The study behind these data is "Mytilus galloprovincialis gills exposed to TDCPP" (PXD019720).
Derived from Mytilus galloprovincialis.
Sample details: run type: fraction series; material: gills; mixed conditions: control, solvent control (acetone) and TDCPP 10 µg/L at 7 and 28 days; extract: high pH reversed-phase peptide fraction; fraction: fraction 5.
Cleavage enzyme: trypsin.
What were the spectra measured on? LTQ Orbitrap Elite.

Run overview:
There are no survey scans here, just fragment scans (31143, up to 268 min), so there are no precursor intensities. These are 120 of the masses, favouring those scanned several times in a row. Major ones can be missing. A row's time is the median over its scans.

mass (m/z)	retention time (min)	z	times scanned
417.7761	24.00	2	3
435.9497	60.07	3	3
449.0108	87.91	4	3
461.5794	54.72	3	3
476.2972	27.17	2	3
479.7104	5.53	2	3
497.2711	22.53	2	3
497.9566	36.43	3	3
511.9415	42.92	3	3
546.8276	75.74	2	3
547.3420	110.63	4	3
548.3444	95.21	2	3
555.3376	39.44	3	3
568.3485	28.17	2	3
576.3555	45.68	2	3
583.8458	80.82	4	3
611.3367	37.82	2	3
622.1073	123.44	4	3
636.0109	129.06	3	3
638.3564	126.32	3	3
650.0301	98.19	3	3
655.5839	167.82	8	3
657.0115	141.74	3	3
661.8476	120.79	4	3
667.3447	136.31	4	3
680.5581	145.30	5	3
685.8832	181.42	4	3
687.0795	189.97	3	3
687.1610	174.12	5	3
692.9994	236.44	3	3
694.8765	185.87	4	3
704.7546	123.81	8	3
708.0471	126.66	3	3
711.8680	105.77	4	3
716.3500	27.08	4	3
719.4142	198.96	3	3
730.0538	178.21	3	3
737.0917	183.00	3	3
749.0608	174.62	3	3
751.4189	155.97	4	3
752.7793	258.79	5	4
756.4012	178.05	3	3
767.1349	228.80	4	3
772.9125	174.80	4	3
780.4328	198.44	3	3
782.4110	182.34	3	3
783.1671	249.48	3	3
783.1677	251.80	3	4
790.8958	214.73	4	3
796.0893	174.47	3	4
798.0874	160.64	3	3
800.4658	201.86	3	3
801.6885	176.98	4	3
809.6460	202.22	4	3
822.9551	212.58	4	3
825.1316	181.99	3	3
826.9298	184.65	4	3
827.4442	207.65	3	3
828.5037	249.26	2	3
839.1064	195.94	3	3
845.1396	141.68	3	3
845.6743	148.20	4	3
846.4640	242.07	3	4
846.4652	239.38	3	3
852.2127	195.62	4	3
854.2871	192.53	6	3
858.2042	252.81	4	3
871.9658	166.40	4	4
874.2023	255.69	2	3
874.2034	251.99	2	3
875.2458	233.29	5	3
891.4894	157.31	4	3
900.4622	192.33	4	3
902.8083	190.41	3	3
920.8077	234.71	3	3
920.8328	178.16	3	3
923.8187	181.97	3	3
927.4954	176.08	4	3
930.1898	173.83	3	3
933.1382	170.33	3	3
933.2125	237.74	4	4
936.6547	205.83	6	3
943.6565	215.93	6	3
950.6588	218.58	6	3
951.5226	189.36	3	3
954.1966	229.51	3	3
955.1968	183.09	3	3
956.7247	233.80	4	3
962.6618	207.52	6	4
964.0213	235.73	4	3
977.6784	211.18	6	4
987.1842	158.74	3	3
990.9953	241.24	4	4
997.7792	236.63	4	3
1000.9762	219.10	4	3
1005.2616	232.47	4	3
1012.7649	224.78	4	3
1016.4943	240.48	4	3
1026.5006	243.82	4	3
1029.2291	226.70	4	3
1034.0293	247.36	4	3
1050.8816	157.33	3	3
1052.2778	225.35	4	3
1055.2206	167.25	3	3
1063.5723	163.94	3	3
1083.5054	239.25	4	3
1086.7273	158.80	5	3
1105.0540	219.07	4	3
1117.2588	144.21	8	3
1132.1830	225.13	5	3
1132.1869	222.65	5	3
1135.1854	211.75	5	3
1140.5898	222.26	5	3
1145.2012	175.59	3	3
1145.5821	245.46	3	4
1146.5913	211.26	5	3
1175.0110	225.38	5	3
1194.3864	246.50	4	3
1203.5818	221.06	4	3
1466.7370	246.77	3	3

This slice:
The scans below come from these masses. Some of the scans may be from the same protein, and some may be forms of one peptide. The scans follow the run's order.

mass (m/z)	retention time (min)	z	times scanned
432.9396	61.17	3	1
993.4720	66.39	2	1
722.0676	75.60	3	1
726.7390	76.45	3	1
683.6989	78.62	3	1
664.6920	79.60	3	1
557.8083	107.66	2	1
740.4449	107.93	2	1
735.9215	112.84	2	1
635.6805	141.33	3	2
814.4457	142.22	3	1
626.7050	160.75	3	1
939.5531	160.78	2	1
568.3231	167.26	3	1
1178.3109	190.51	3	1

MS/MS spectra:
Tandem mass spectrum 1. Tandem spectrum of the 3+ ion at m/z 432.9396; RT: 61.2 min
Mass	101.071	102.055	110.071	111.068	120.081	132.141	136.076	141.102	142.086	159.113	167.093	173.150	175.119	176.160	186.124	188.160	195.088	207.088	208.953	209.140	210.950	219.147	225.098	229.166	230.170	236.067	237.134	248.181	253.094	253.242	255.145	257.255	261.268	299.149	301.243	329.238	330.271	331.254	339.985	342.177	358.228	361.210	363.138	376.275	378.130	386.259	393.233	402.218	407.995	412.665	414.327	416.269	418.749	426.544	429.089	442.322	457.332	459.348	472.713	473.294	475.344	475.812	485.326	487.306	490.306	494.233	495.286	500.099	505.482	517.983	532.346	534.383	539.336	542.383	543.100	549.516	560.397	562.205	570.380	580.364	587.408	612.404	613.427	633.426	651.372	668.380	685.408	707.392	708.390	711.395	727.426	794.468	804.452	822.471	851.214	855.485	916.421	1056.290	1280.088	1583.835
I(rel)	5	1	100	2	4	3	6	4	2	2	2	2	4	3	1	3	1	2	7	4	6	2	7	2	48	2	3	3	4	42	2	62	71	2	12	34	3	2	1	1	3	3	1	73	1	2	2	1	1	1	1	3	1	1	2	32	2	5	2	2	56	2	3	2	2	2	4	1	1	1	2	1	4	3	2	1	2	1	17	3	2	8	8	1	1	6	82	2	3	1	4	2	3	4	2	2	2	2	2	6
Assignments:
101.071	immonium Q
110.071	immonium H
209.140	internal-HV-CO
225.098	internal-DH-CO
230.170	cleaved tag
237.134	internal-HV
253.094	internal-DH
301.243	a1
329.238	b1
376.275	y1
414.327	a2
442.322	b2
457.332	y2-H2O
475.344	y2
494.233	internal-IQDH
542.383	a3
570.380	b3
612.404	y3
668.380	b4-NH3
685.408	b4
727.426	y4
794.468	a5
804.452	b5-H2O
822.471	b5
855.485	y5
Peptide call: (tmt)-VIQDHVK(tmt)
How sure: secure
Other candidates: -
From: NAD-dependent epimerase/dehydratase domain-containing protein (MGAL_10B047431, A0A8B6CYG5)

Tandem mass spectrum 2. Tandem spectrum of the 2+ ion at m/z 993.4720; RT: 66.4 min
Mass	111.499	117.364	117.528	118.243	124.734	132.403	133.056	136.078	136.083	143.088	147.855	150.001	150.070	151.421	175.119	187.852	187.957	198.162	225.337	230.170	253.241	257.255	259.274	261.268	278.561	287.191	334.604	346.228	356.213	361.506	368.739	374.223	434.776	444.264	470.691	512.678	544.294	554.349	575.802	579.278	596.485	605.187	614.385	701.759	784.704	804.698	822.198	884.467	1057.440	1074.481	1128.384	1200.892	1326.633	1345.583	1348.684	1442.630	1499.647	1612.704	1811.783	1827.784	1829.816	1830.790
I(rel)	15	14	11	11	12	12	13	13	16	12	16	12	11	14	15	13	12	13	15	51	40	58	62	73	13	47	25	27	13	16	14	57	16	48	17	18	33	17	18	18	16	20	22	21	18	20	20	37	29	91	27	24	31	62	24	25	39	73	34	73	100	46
Assignments:
175.119	y1
230.170	cleaved tag
287.191	b1
346.228	a2
356.213	b2-H2O
374.223	b2
544.294	b4
1057.440	y10-NH3
1074.481	y10
1345.583	y13
1442.630	y14
1499.647	y15
1612.704	y16
Peptide call: (tmt)-GSP(ox)GPP(ox)GTP(ox)GPQGMQGMR
How sure: outside chance
Other candidates: (tmt)-GSP(ox)GPP(ox)GTPGPQGMQGM(ox)R [outside chance]; (tmt)-GSP(ox)GPP(ox)GTPGPQGM(ox)QGMR [outside chance]
From: Collagen, type II, alpha (MGAL_10B034337, A0A8B6FD83), if the peptide is right

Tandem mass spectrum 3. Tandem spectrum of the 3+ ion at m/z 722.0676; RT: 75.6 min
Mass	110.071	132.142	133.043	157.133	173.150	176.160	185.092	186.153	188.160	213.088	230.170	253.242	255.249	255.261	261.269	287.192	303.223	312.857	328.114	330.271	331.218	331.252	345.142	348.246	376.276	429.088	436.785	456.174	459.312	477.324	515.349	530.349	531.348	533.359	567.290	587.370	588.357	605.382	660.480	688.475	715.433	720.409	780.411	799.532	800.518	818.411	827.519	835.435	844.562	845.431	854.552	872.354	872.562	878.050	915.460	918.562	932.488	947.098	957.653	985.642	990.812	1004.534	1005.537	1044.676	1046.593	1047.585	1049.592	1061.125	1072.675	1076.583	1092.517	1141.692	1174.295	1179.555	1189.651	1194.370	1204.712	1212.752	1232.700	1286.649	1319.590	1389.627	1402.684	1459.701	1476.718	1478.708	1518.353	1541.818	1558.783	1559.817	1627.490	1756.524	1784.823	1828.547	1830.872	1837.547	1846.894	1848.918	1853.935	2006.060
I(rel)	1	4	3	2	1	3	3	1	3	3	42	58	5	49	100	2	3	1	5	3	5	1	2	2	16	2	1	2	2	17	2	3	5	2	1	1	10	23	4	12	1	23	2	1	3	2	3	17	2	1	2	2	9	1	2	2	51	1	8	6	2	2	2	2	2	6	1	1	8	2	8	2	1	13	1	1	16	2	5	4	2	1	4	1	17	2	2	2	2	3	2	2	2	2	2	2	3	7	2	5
Assignments:
133.043	immonium C(cam)
230.170	cleaved tag
303.223	a1
328.114	internal-PDD
331.218	b1
345.142	internal-DQT
376.276	y1
436.785	b4²⁺
456.174	internal-PDDQ
459.312	y2-H2O
477.324	y2
587.370	y3-H2O
588.357	y3-NH3
605.382	y3
660.480	a2
688.475	b2
720.409	y4
780.411	b10²⁺
818.411	y5-NH3
835.435	y5
844.562	a4
854.552	b4-H2O
872.562	b4
915.460	y6-NH3
932.488	y6
957.653	a5
985.642	b5
1044.676	a6
1072.675	b6
1092.517	y7
1179.555	y8
1204.712	a7
1232.700	b7
1459.701	y11-NH3
1476.718	y11
1559.817	b10
Peptide call: (tmt)-TK(tmt)PSISC(cam)PDDQTK(tmt)
How sure: secure
Other candidates: -
From: Laminin G domain-containing protein (MGAL_10B092396A, A0A8B6CD52)

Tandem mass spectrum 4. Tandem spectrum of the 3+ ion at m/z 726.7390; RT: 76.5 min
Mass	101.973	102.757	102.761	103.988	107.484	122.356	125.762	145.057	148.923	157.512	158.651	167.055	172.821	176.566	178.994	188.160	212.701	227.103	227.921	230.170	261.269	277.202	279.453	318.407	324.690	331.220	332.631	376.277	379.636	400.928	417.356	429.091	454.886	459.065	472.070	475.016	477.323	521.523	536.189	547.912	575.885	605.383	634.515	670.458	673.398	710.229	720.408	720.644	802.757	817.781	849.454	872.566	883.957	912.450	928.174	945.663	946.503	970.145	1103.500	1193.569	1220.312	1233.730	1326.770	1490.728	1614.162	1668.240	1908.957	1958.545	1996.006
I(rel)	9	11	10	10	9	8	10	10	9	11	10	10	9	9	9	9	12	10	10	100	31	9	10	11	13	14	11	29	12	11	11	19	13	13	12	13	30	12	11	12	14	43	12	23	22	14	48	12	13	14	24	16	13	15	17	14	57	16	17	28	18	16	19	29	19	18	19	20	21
Assignments: nothing assigned
Peptide call: none found

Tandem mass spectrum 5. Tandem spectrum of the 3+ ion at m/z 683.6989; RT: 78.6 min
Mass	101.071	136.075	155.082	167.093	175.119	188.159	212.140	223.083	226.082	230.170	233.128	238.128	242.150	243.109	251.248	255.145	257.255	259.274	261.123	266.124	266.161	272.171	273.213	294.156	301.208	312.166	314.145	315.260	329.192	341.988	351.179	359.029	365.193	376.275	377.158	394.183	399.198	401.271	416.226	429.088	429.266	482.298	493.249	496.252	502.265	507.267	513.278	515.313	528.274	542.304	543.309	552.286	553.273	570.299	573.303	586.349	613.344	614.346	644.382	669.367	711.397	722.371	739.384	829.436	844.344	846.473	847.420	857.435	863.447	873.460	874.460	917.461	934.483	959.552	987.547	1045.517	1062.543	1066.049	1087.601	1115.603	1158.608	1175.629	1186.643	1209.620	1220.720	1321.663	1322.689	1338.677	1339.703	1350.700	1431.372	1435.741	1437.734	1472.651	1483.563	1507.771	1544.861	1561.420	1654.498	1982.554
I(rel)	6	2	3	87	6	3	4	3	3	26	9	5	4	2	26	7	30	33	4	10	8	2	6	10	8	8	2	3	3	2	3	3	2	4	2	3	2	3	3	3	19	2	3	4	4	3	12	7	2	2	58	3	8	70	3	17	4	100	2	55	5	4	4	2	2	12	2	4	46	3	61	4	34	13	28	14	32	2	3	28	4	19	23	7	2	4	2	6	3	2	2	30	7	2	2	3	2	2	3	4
Assignments:
101.071	immonium Q
136.075	immonium Y
155.082	internal-GP
175.119	y1
230.170	cleaved tag
233.128	internal-PY-CO
238.128	internal-AH(cam)-CO
242.150	internal-LQ
243.109	internal-QN
255.145	y2-NH3
261.123	internal-PY
266.124	internal-AH(cam)
266.161	internal-H(cam)V-CO
272.171	y2
273.213	a1
294.156	internal-H(cam)V
301.208	b1
312.166	y3-NH3
314.145	internal-QNA
329.192	y3
351.179	internal-H(cam)VG
365.193	internal-AH(cam)V
394.183	internal-QAH(cam)
399.198	y4-NH3
401.271	a2
416.226	y4
429.266	b2
493.249	internal-QAH(cam)V
496.252	y5-NH3
502.265	internal-PYLQ
507.267	internal-LQAH(cam)
513.278	y5
515.313	a3
543.309	b3
552.286	y6-H2O
553.273	y6-NH3
570.299	y6
573.303	internal-PYLQA
586.349	a4
614.346	b4
669.367	y7
711.397	b5
857.435	b6-NH3
863.447	y8
874.460	b6
917.461	y9-NH3
934.483	y9
959.552	a7
987.547	b7
1045.517	y10-NH3
1062.543	y10
1115.603	b8
1158.608	y11-NH3
1175.629	y11
1186.643	b9
1321.663	y12-NH3
1435.741	y13
Peptide call: (tmt)-AQNAPYLQAH(cam)VGPSGPR
How sure: probable
Other candidates: -
From: Collagen, type II, alpha (MGAL_10B034337, A0A8B6FD83)

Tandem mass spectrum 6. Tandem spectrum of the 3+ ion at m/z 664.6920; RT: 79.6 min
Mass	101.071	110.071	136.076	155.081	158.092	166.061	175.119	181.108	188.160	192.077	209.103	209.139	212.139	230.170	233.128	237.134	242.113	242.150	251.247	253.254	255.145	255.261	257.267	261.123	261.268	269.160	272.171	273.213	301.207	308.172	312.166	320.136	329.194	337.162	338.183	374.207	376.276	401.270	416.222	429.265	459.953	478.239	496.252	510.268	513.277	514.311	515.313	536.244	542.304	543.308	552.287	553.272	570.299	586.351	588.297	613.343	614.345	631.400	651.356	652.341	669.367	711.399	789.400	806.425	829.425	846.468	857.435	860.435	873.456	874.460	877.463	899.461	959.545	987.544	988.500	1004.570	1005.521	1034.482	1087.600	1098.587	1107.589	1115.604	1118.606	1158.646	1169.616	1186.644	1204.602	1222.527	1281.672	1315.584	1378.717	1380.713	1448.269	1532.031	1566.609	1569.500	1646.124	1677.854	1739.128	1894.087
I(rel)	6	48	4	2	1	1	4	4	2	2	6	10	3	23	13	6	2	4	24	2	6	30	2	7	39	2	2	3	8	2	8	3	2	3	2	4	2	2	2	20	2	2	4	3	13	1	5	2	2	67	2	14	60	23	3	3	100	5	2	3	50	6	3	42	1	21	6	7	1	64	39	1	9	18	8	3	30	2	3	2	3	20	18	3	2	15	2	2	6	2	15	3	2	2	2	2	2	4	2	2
Relative to scan 5, this peptide measures about 57.02 Da lighter. The peaks in common include that scan's b9, y1, y2, y3, y4, y5, y6 and y7. Shifted by that mass: scan 5's y8 to 806.425, y9 to 877.463, y10 to 1005.521, y11 to 1118.606, y13 to 1378.717.
Assignments:
101.071	immonium Q
110.071	immonium H
136.076	immonium Y
155.081	internal-GP
158.092	y1-NH3
175.119	y1
181.108	internal-AH-CO
209.103	internal-AH
209.139	internal-HV-CO
230.170	cleaved tag
233.128	internal-PY-CO
237.134	internal-HV
242.113	internal-GPS
242.150	internal-LQ
255.145	y2-NH3
261.123	internal-PY
272.171	y2
273.213	a1
301.207	b1
308.172	internal-AHV
312.166	y3-NH3
329.194	y3
337.162	internal-QAH
374.207	internal-PYL
401.270	a2
416.222	y4
429.265	b2
496.252	y5-NH3
513.277	y5
515.313	a3
543.308	b3
552.287	y6-H2O
553.272	y6-NH3
570.299	y6
586.351	a4
614.345	b4
651.356	y7-H2O
652.341	y7-NH3
669.367	y7
711.399	b5
789.400	y8-NH3
806.425	y8
846.468	a6
857.435	b6-NH3
860.435	y9-NH3
874.460	b6
877.463	y9
959.545	a7
987.544	b7
988.500	y10-NH3
1005.521	y10
1115.604	b8
1118.606	y11
1158.646	a9
1169.616	b9-NH3
1186.644	b9
1281.672	y12
1378.717	y13
Peptide call: (tmt)-AQNAPYLQAHVGPSGPR
How sure: secure
Other candidates: -
From: Collagen, type II, alpha (MGAL_10B034337, A0A8B6FD83)

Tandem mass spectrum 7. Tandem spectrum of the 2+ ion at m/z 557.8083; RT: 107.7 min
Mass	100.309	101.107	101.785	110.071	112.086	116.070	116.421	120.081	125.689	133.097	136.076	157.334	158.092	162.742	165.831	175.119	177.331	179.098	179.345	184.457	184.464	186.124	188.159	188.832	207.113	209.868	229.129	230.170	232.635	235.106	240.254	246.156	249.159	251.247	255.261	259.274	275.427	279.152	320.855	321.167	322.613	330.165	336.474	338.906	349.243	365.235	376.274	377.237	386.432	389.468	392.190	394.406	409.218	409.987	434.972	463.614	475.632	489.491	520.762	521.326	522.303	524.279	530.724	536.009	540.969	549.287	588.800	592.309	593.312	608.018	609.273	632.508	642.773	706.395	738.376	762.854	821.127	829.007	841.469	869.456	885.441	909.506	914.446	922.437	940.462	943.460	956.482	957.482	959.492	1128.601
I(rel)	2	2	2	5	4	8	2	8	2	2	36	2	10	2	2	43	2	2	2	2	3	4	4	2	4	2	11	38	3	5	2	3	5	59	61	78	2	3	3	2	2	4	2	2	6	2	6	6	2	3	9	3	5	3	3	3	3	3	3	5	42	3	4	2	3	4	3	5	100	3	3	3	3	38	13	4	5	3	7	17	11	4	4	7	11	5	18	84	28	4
Assignments:
112.086	immonium R-NH3
120.081	immonium F
136.076	immonium Y
158.092	y1-NH3
175.119	y1
229.129	y2-NH3
230.170	cleaved tag
246.156	y2
330.165	internal-TDI
349.243	a1
377.237	b1
392.190	y3-NH3
409.218	y3
522.303	y4
593.312	b3
706.395	b4
738.376	y6
841.469	a5
869.456	b5
Peptide call: (tmt)-FTDIYAR
How sure: probable
Other candidates: -
From: Kinesin-like protein 6 (MGAL_10B076304, A0A8B6FW02)

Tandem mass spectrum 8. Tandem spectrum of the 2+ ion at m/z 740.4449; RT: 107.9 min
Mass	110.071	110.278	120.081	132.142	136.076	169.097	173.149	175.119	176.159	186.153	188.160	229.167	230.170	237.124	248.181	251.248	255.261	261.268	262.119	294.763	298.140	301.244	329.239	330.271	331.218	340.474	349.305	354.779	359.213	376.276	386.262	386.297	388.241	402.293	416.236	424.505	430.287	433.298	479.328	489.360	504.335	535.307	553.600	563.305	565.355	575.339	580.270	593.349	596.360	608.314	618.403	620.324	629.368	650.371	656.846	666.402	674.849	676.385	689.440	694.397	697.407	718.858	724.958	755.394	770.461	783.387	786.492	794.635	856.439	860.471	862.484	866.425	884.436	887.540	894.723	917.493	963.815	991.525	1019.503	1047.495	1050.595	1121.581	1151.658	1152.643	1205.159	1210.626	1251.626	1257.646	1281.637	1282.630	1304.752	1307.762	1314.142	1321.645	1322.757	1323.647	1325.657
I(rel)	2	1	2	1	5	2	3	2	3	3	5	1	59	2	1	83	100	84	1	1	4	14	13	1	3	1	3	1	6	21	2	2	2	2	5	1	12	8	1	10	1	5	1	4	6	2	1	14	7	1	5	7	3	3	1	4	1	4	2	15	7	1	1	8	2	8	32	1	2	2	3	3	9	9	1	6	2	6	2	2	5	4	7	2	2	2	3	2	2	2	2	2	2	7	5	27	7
Assignments:
136.076	immonium Y
230.170	cleaved tag
298.140	internal-PAE
301.244	a1
329.239	b1
376.276	y1
402.293	a2
430.287	b2
489.360	y2
565.355	a3
575.339	b3-H2O
593.349	b3
618.403	y3
666.402	a4
676.385	b4-H2O
689.440	y4
694.397	b4
786.492	y5
862.484	b6
887.540	y6
991.525	b7
1050.595	y7
1151.658	y8
Peptide call: (tmt)-VTYTPAEIK(tmt)
How sure: secure
Other candidates: -
From: phenylalanine 4-monooxygenase (MGAL_10B064416, A0A8B6DP95)

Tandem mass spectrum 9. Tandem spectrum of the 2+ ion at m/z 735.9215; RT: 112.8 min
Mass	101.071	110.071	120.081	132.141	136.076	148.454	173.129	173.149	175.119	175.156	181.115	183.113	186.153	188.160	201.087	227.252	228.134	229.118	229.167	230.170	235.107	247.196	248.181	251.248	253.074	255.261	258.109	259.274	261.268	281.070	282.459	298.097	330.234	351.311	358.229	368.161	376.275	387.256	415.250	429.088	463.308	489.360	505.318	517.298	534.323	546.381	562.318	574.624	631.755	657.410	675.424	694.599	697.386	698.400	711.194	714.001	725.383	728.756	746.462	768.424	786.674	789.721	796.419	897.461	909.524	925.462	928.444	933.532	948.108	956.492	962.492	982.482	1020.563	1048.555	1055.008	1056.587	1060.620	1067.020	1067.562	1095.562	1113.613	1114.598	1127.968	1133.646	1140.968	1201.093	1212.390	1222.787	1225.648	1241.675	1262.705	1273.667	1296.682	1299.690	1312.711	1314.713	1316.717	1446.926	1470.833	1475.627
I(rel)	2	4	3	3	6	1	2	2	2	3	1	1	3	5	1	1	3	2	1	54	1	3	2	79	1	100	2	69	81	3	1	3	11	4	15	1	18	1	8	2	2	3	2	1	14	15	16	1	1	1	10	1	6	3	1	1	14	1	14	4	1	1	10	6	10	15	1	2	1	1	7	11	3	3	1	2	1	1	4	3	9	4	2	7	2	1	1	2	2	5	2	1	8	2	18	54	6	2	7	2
Assignments:
101.071	immonium Q
120.081	immonium F
136.076	immonium Y
230.170	cleaved tag
258.109	internal-AEG
330.234	a1
358.229	b1
368.161	internal-GFY
376.275	y1
387.256	a2
415.250	b2
489.360	y2
534.323	a3
546.381	y3
562.318	b3
657.410	y4-H2O
675.424	y4
697.386	a4
725.383	b4
746.462	y5
768.424	a5
796.419	b5
897.461	a6
909.524	y6
925.462	b6
982.482	b7
1056.587	y7
1095.562	b8
1113.613	y8
1470.833	p
Peptide call: (tmt)-QGFYAEGLK(tmt)
How sure: secure
Other candidates: -
From: Kinesin-like protein 6 (MGAL_10B076304, A0A8B6FW02)

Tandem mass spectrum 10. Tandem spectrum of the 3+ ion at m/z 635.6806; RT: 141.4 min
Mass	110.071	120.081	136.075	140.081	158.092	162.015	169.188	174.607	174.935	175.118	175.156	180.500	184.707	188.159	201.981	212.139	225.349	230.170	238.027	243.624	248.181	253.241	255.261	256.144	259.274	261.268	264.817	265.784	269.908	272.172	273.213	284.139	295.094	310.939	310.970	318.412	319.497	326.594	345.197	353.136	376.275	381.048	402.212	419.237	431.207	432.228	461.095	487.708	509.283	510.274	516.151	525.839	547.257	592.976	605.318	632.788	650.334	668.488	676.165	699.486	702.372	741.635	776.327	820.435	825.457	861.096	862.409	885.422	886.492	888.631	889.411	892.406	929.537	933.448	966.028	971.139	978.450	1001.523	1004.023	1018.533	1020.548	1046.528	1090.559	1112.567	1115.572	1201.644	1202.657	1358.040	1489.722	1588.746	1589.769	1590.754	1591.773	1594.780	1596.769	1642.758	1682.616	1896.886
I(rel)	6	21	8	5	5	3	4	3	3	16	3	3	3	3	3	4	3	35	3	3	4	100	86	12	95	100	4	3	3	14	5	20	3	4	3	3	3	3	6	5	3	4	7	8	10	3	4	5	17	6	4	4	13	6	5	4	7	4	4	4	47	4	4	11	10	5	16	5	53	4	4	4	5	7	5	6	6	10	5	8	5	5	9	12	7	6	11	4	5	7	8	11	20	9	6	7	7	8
Assignments:
120.081	immonium F
158.092	y1-NH3
175.118	y1
230.170	cleaved tag
272.172	y2
345.197	b1
402.212	y3-NH3
419.237	y3
431.207	internal-PWF
432.228	b2
510.274	b5²⁺
547.257	b3
605.318	y4
702.372	y5
886.492	y7
1001.523	y8
Peptide call: (tmt)-DSDK(tmt)DAIPWFPR
How sure: secure
Other candidates: -
From: phenylalanine 4-monooxygenase (MGAL_10B064416, A0A8B6DP95)

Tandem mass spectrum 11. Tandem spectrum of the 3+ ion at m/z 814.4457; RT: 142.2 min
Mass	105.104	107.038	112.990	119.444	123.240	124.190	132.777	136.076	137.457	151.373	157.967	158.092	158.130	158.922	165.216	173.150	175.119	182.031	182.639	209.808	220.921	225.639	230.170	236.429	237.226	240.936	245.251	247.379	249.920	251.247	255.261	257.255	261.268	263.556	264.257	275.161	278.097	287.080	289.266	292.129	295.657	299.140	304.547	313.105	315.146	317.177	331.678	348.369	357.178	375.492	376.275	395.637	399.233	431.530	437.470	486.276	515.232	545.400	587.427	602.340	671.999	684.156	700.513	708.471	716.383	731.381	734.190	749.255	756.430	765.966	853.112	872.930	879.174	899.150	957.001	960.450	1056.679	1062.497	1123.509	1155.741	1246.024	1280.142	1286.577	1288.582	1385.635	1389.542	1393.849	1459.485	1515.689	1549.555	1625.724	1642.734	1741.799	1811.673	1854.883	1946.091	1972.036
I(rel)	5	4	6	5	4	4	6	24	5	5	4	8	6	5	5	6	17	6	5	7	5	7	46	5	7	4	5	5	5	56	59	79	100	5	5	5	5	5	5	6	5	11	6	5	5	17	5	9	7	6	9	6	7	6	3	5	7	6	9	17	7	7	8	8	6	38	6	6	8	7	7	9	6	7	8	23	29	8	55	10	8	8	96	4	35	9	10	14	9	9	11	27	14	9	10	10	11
Assignments:
136.076	immonium Y
158.092	y1-NH3
175.119	y1
230.170	cleaved tag
357.178	internal-VQE
399.233	y3-NH3
587.427	b1
602.340	y4
700.513	b2
731.381	y5
960.450	y7
1056.679	b5
1123.509	y8
1155.741	b6
1286.577	y9
1385.635	y10
1625.724	y12-NH3
1642.734	y12
1741.799	y13
1854.883	y14
Peptide call: (tmt)-K(tmt)IVQEVYYNDEWQLR
How sure: secure
Other candidates: -
From: Protein sleepless (AM593_04097, A0A409V6U4)

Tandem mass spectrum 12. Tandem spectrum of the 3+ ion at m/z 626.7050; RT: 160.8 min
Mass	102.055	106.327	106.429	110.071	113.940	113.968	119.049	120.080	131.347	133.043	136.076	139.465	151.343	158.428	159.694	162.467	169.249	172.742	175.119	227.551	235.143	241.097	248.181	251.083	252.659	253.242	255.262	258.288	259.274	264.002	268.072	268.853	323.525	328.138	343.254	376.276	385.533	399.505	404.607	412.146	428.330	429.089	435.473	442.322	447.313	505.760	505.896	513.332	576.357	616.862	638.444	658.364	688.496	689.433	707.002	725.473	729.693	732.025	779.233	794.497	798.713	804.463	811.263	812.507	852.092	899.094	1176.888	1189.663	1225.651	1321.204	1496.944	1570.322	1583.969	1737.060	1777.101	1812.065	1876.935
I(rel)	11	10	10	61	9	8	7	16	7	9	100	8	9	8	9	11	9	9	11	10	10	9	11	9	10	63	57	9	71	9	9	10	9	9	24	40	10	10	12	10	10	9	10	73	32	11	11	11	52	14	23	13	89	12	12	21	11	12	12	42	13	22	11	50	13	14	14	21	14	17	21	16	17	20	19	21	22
Assignments:
102.055	immonium E
136.076	immonium Y
343.254	b1
376.276	y1
442.322	b2
447.313	y2
576.357	y3
638.444	b4
689.433	y4
725.473	b5
794.497	b6-H2O
804.463	y5
812.507	b6
1189.663	b9
Peptide call: (tmt)-IVPVSSYVDIEAK(tmt)
How sure: secure
Other candidates: -
From: Kinesin-like protein 6 (MGAL_10B076304, A0A8B6FW02)

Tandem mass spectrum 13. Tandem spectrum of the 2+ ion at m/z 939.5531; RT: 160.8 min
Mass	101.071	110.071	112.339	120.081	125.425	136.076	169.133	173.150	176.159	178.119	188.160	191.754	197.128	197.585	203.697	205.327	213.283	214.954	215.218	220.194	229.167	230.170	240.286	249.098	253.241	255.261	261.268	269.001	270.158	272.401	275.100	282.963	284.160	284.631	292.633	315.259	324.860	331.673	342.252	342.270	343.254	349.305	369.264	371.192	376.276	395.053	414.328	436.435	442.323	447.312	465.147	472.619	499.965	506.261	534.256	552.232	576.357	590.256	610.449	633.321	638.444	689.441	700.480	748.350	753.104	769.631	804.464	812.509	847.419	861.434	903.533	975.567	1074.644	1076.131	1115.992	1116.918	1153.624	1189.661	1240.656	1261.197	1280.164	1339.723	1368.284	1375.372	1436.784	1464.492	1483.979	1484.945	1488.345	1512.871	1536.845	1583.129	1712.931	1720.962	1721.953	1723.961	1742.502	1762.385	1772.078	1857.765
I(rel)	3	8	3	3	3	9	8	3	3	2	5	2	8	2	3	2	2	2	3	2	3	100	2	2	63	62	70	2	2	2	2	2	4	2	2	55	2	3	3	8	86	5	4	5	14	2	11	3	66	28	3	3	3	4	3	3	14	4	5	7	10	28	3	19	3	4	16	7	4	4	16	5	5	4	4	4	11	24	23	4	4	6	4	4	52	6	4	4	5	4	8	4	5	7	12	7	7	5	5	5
Same neutral mass as scan 12, in a different charge state and at about the same time. Recurring here: scan 12's b4, b6, b9, y1, y2, y3, y4 and y5.
Assignments:
136.076	immonium Y
169.133	internal-VP-CO
197.128	internal-VP
230.170	cleaved tag
284.160	internal-PVS
315.259	a1
343.254	b1
371.192	internal-PVSS
376.276	y1
414.328	a2
442.323	b2
447.312	y2
534.256	internal-PVSSY
576.357	y3
610.449	a4
633.321	internal-PVSSYV
638.444	b4
689.441	y4
804.464	y5
812.509	b6
903.533	y6
975.567	b7
1074.644	b8
1153.624	y8
1189.661	b9
1240.656	y9
1339.723	y10
1436.784	y11
Peptide call: (tmt)-IVPVSSYVDIEAK(tmt)
How sure: secure
Other candidates: -
From: Kinesin-like protein 6 (MGAL_10B076304, A0A8B6FW02)

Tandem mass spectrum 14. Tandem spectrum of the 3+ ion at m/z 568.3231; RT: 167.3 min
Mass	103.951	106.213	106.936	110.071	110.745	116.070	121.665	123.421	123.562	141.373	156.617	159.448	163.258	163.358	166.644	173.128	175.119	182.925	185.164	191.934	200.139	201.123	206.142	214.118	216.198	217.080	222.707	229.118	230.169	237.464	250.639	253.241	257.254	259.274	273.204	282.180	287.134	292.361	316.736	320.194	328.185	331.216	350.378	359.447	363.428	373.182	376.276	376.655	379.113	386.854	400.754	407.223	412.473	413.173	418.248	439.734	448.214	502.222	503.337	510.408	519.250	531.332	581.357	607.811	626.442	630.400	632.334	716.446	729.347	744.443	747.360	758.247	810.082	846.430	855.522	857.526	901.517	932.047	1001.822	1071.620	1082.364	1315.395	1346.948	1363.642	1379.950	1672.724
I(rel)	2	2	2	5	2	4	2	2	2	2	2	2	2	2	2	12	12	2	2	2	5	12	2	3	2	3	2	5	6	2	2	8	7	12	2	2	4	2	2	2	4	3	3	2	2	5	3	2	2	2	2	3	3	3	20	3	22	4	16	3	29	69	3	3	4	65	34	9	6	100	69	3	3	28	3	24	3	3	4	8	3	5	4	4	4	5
Assignments:
173.128	internal-SI-CO
175.119	y1
201.123	internal-SI
214.118	internal-VN
217.080	internal-SE
229.118	internal-DL
230.169	cleaved tag
287.134	y2-NH3
328.185	internal-LVD
331.216	b1
373.182	y3-H2O
418.248	b2
448.214	y4
502.222	y5-NH3
503.337	a3
519.250	y5
531.332	b3
630.400	b4
632.334	y6
716.446	a5
729.347	y7-H2O
744.443	b5
747.360	y7
846.430	y8
857.526	b6
1071.620	b8
Peptide call: (tmt)-TSIVNLVDLAGSER
How sure: secure
Other candidates: -
From: Kinesin-like protein 6 (MGAL_10B076304, A0A8B6FW02)

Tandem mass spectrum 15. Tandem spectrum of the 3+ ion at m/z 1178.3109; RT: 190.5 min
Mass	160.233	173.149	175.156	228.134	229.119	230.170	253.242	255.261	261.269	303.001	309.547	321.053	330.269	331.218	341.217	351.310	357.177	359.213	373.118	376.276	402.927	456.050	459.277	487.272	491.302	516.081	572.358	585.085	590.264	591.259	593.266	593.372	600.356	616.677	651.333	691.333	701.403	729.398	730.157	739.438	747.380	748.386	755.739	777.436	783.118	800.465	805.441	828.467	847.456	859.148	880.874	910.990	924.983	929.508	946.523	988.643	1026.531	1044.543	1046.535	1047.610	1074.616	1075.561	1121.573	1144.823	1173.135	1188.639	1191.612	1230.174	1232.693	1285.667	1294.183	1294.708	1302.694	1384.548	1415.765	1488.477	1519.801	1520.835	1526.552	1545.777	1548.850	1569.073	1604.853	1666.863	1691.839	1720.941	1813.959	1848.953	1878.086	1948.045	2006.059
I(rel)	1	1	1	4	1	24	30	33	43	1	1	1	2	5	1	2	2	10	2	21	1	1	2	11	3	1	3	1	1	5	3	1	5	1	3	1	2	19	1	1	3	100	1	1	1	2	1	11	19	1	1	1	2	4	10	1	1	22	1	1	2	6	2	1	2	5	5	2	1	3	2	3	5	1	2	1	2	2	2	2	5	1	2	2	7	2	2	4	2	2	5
Assignments:
228.134	internal-LN
229.119	internal-EV
230.170	cleaved tag
331.218	a1
341.217	internal-LLN
357.177	internal-NLE
359.213	b1
373.118	internal-PC(cam)D
376.276	y1
459.277	a2
487.272	b2
491.302	y2
572.358	a3
600.356	b3
651.333	y3
701.403	a4
729.398	b4
748.386	y4
828.467	b5
847.456	y5
924.983	b12²⁺
929.508	b6
946.523	y6
1026.531	b7-H2O
1044.543	b7
1075.561	y7
1173.135	b17²⁺
1188.639	y8
1191.612	b8
1285.667	y9-NH3
1302.694	y9
1415.765	y10
1548.850	b9
1848.953	b12
1948.045	b13
Peptide call: (tmt)-EQLEVTDFK(tmt)GNEVGLLNLEVVPC(cam)DK(tmt)
How sure: secure
Other candidates: -
From: Kinesin-like protein 6 (MGAL_10B076304, A0A8B6FW02)

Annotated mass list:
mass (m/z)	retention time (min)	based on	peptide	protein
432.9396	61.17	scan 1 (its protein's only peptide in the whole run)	(tmt)-VIQDHVK(tmt)	NAD-dependent epimerase/dehydratase domain-containing protein (A0A8B6CYG5) (rests on one peptide)
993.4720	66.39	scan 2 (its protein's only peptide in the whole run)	(tmt)-GSP(ox)GPP(ox)GTP(ox)GPQGMQGMR (only a guess)	Collagen, type II, alpha (A0A8B6FD83), if the peptide is right (rests on one peptide)
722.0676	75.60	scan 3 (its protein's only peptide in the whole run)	(tmt)-TK(tmt)PSISC(cam)PDDQTK(tmt)	Laminin G domain-containing protein (A0A8B6CD52) (rests on one peptide)
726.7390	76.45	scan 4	unknown	-
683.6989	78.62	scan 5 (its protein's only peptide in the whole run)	(tmt)-AQNAPYLQAH(cam)VGPSGPR	Collagen, type II, alpha (A0A8B6FD83) (rests on one peptide)
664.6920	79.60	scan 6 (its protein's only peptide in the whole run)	(tmt)-AQNAPYLQAHVGPSGPR	Collagen, type II, alpha (A0A8B6FD83) (rests on one peptide)
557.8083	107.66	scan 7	(tmt)-FTDIYAR	Kinesin-like protein 6 (A0A8B6FW02)
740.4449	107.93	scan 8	(tmt)-VTYTPAEIK(tmt)	phenylalanine 4-monooxygenase (A0A8B6DP95)
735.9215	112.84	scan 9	(tmt)-QGFYAEGLK(tmt)	Kinesin-like protein 6 (A0A8B6FW02)
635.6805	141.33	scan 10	(tmt)-DSDK(tmt)DAIPWFPR	phenylalanine 4-monooxygenase (A0A8B6DP95)
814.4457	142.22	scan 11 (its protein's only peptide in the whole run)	(tmt)-K(tmt)IVQEVYYNDEWQLR	Protein sleepless (A0A409V6U4) (rests on one peptide)
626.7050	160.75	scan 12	(tmt)-IVPVSSYVDIEAK(tmt)	Kinesin-like protein 6 (A0A8B6FW02)
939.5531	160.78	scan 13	(tmt)-IVPVSSYVDIEAK(tmt)	Kinesin-like protein 6 (A0A8B6FW02)
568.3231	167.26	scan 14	(tmt)-TSIVNLVDLAGSER	Kinesin-like protein 6 (A0A8B6FW02)
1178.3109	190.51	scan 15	(tmt)-EQLEVTDFK(tmt)GNEVGLLNLEVVPC(cam)DK(tmt)	Kinesin-like protein 6 (A0A8B6FW02)

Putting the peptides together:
- Scans 7, 9, 12, 13, 14 and 15: 5 peptides of Kinesin-like protein 6 (MGAL_10B076304, A0A8B6FW02). These scans cover residues 160-181, 226-239, 701-725 and 766-772 of its 1037 residues.
- Scans 8 and 10: 2 peptides of phenylalanine 4-monooxygenase (MGAL_10B064416, A0A8B6DP95). These scans cover residues 108-119 and 173-181 of its 453 residues.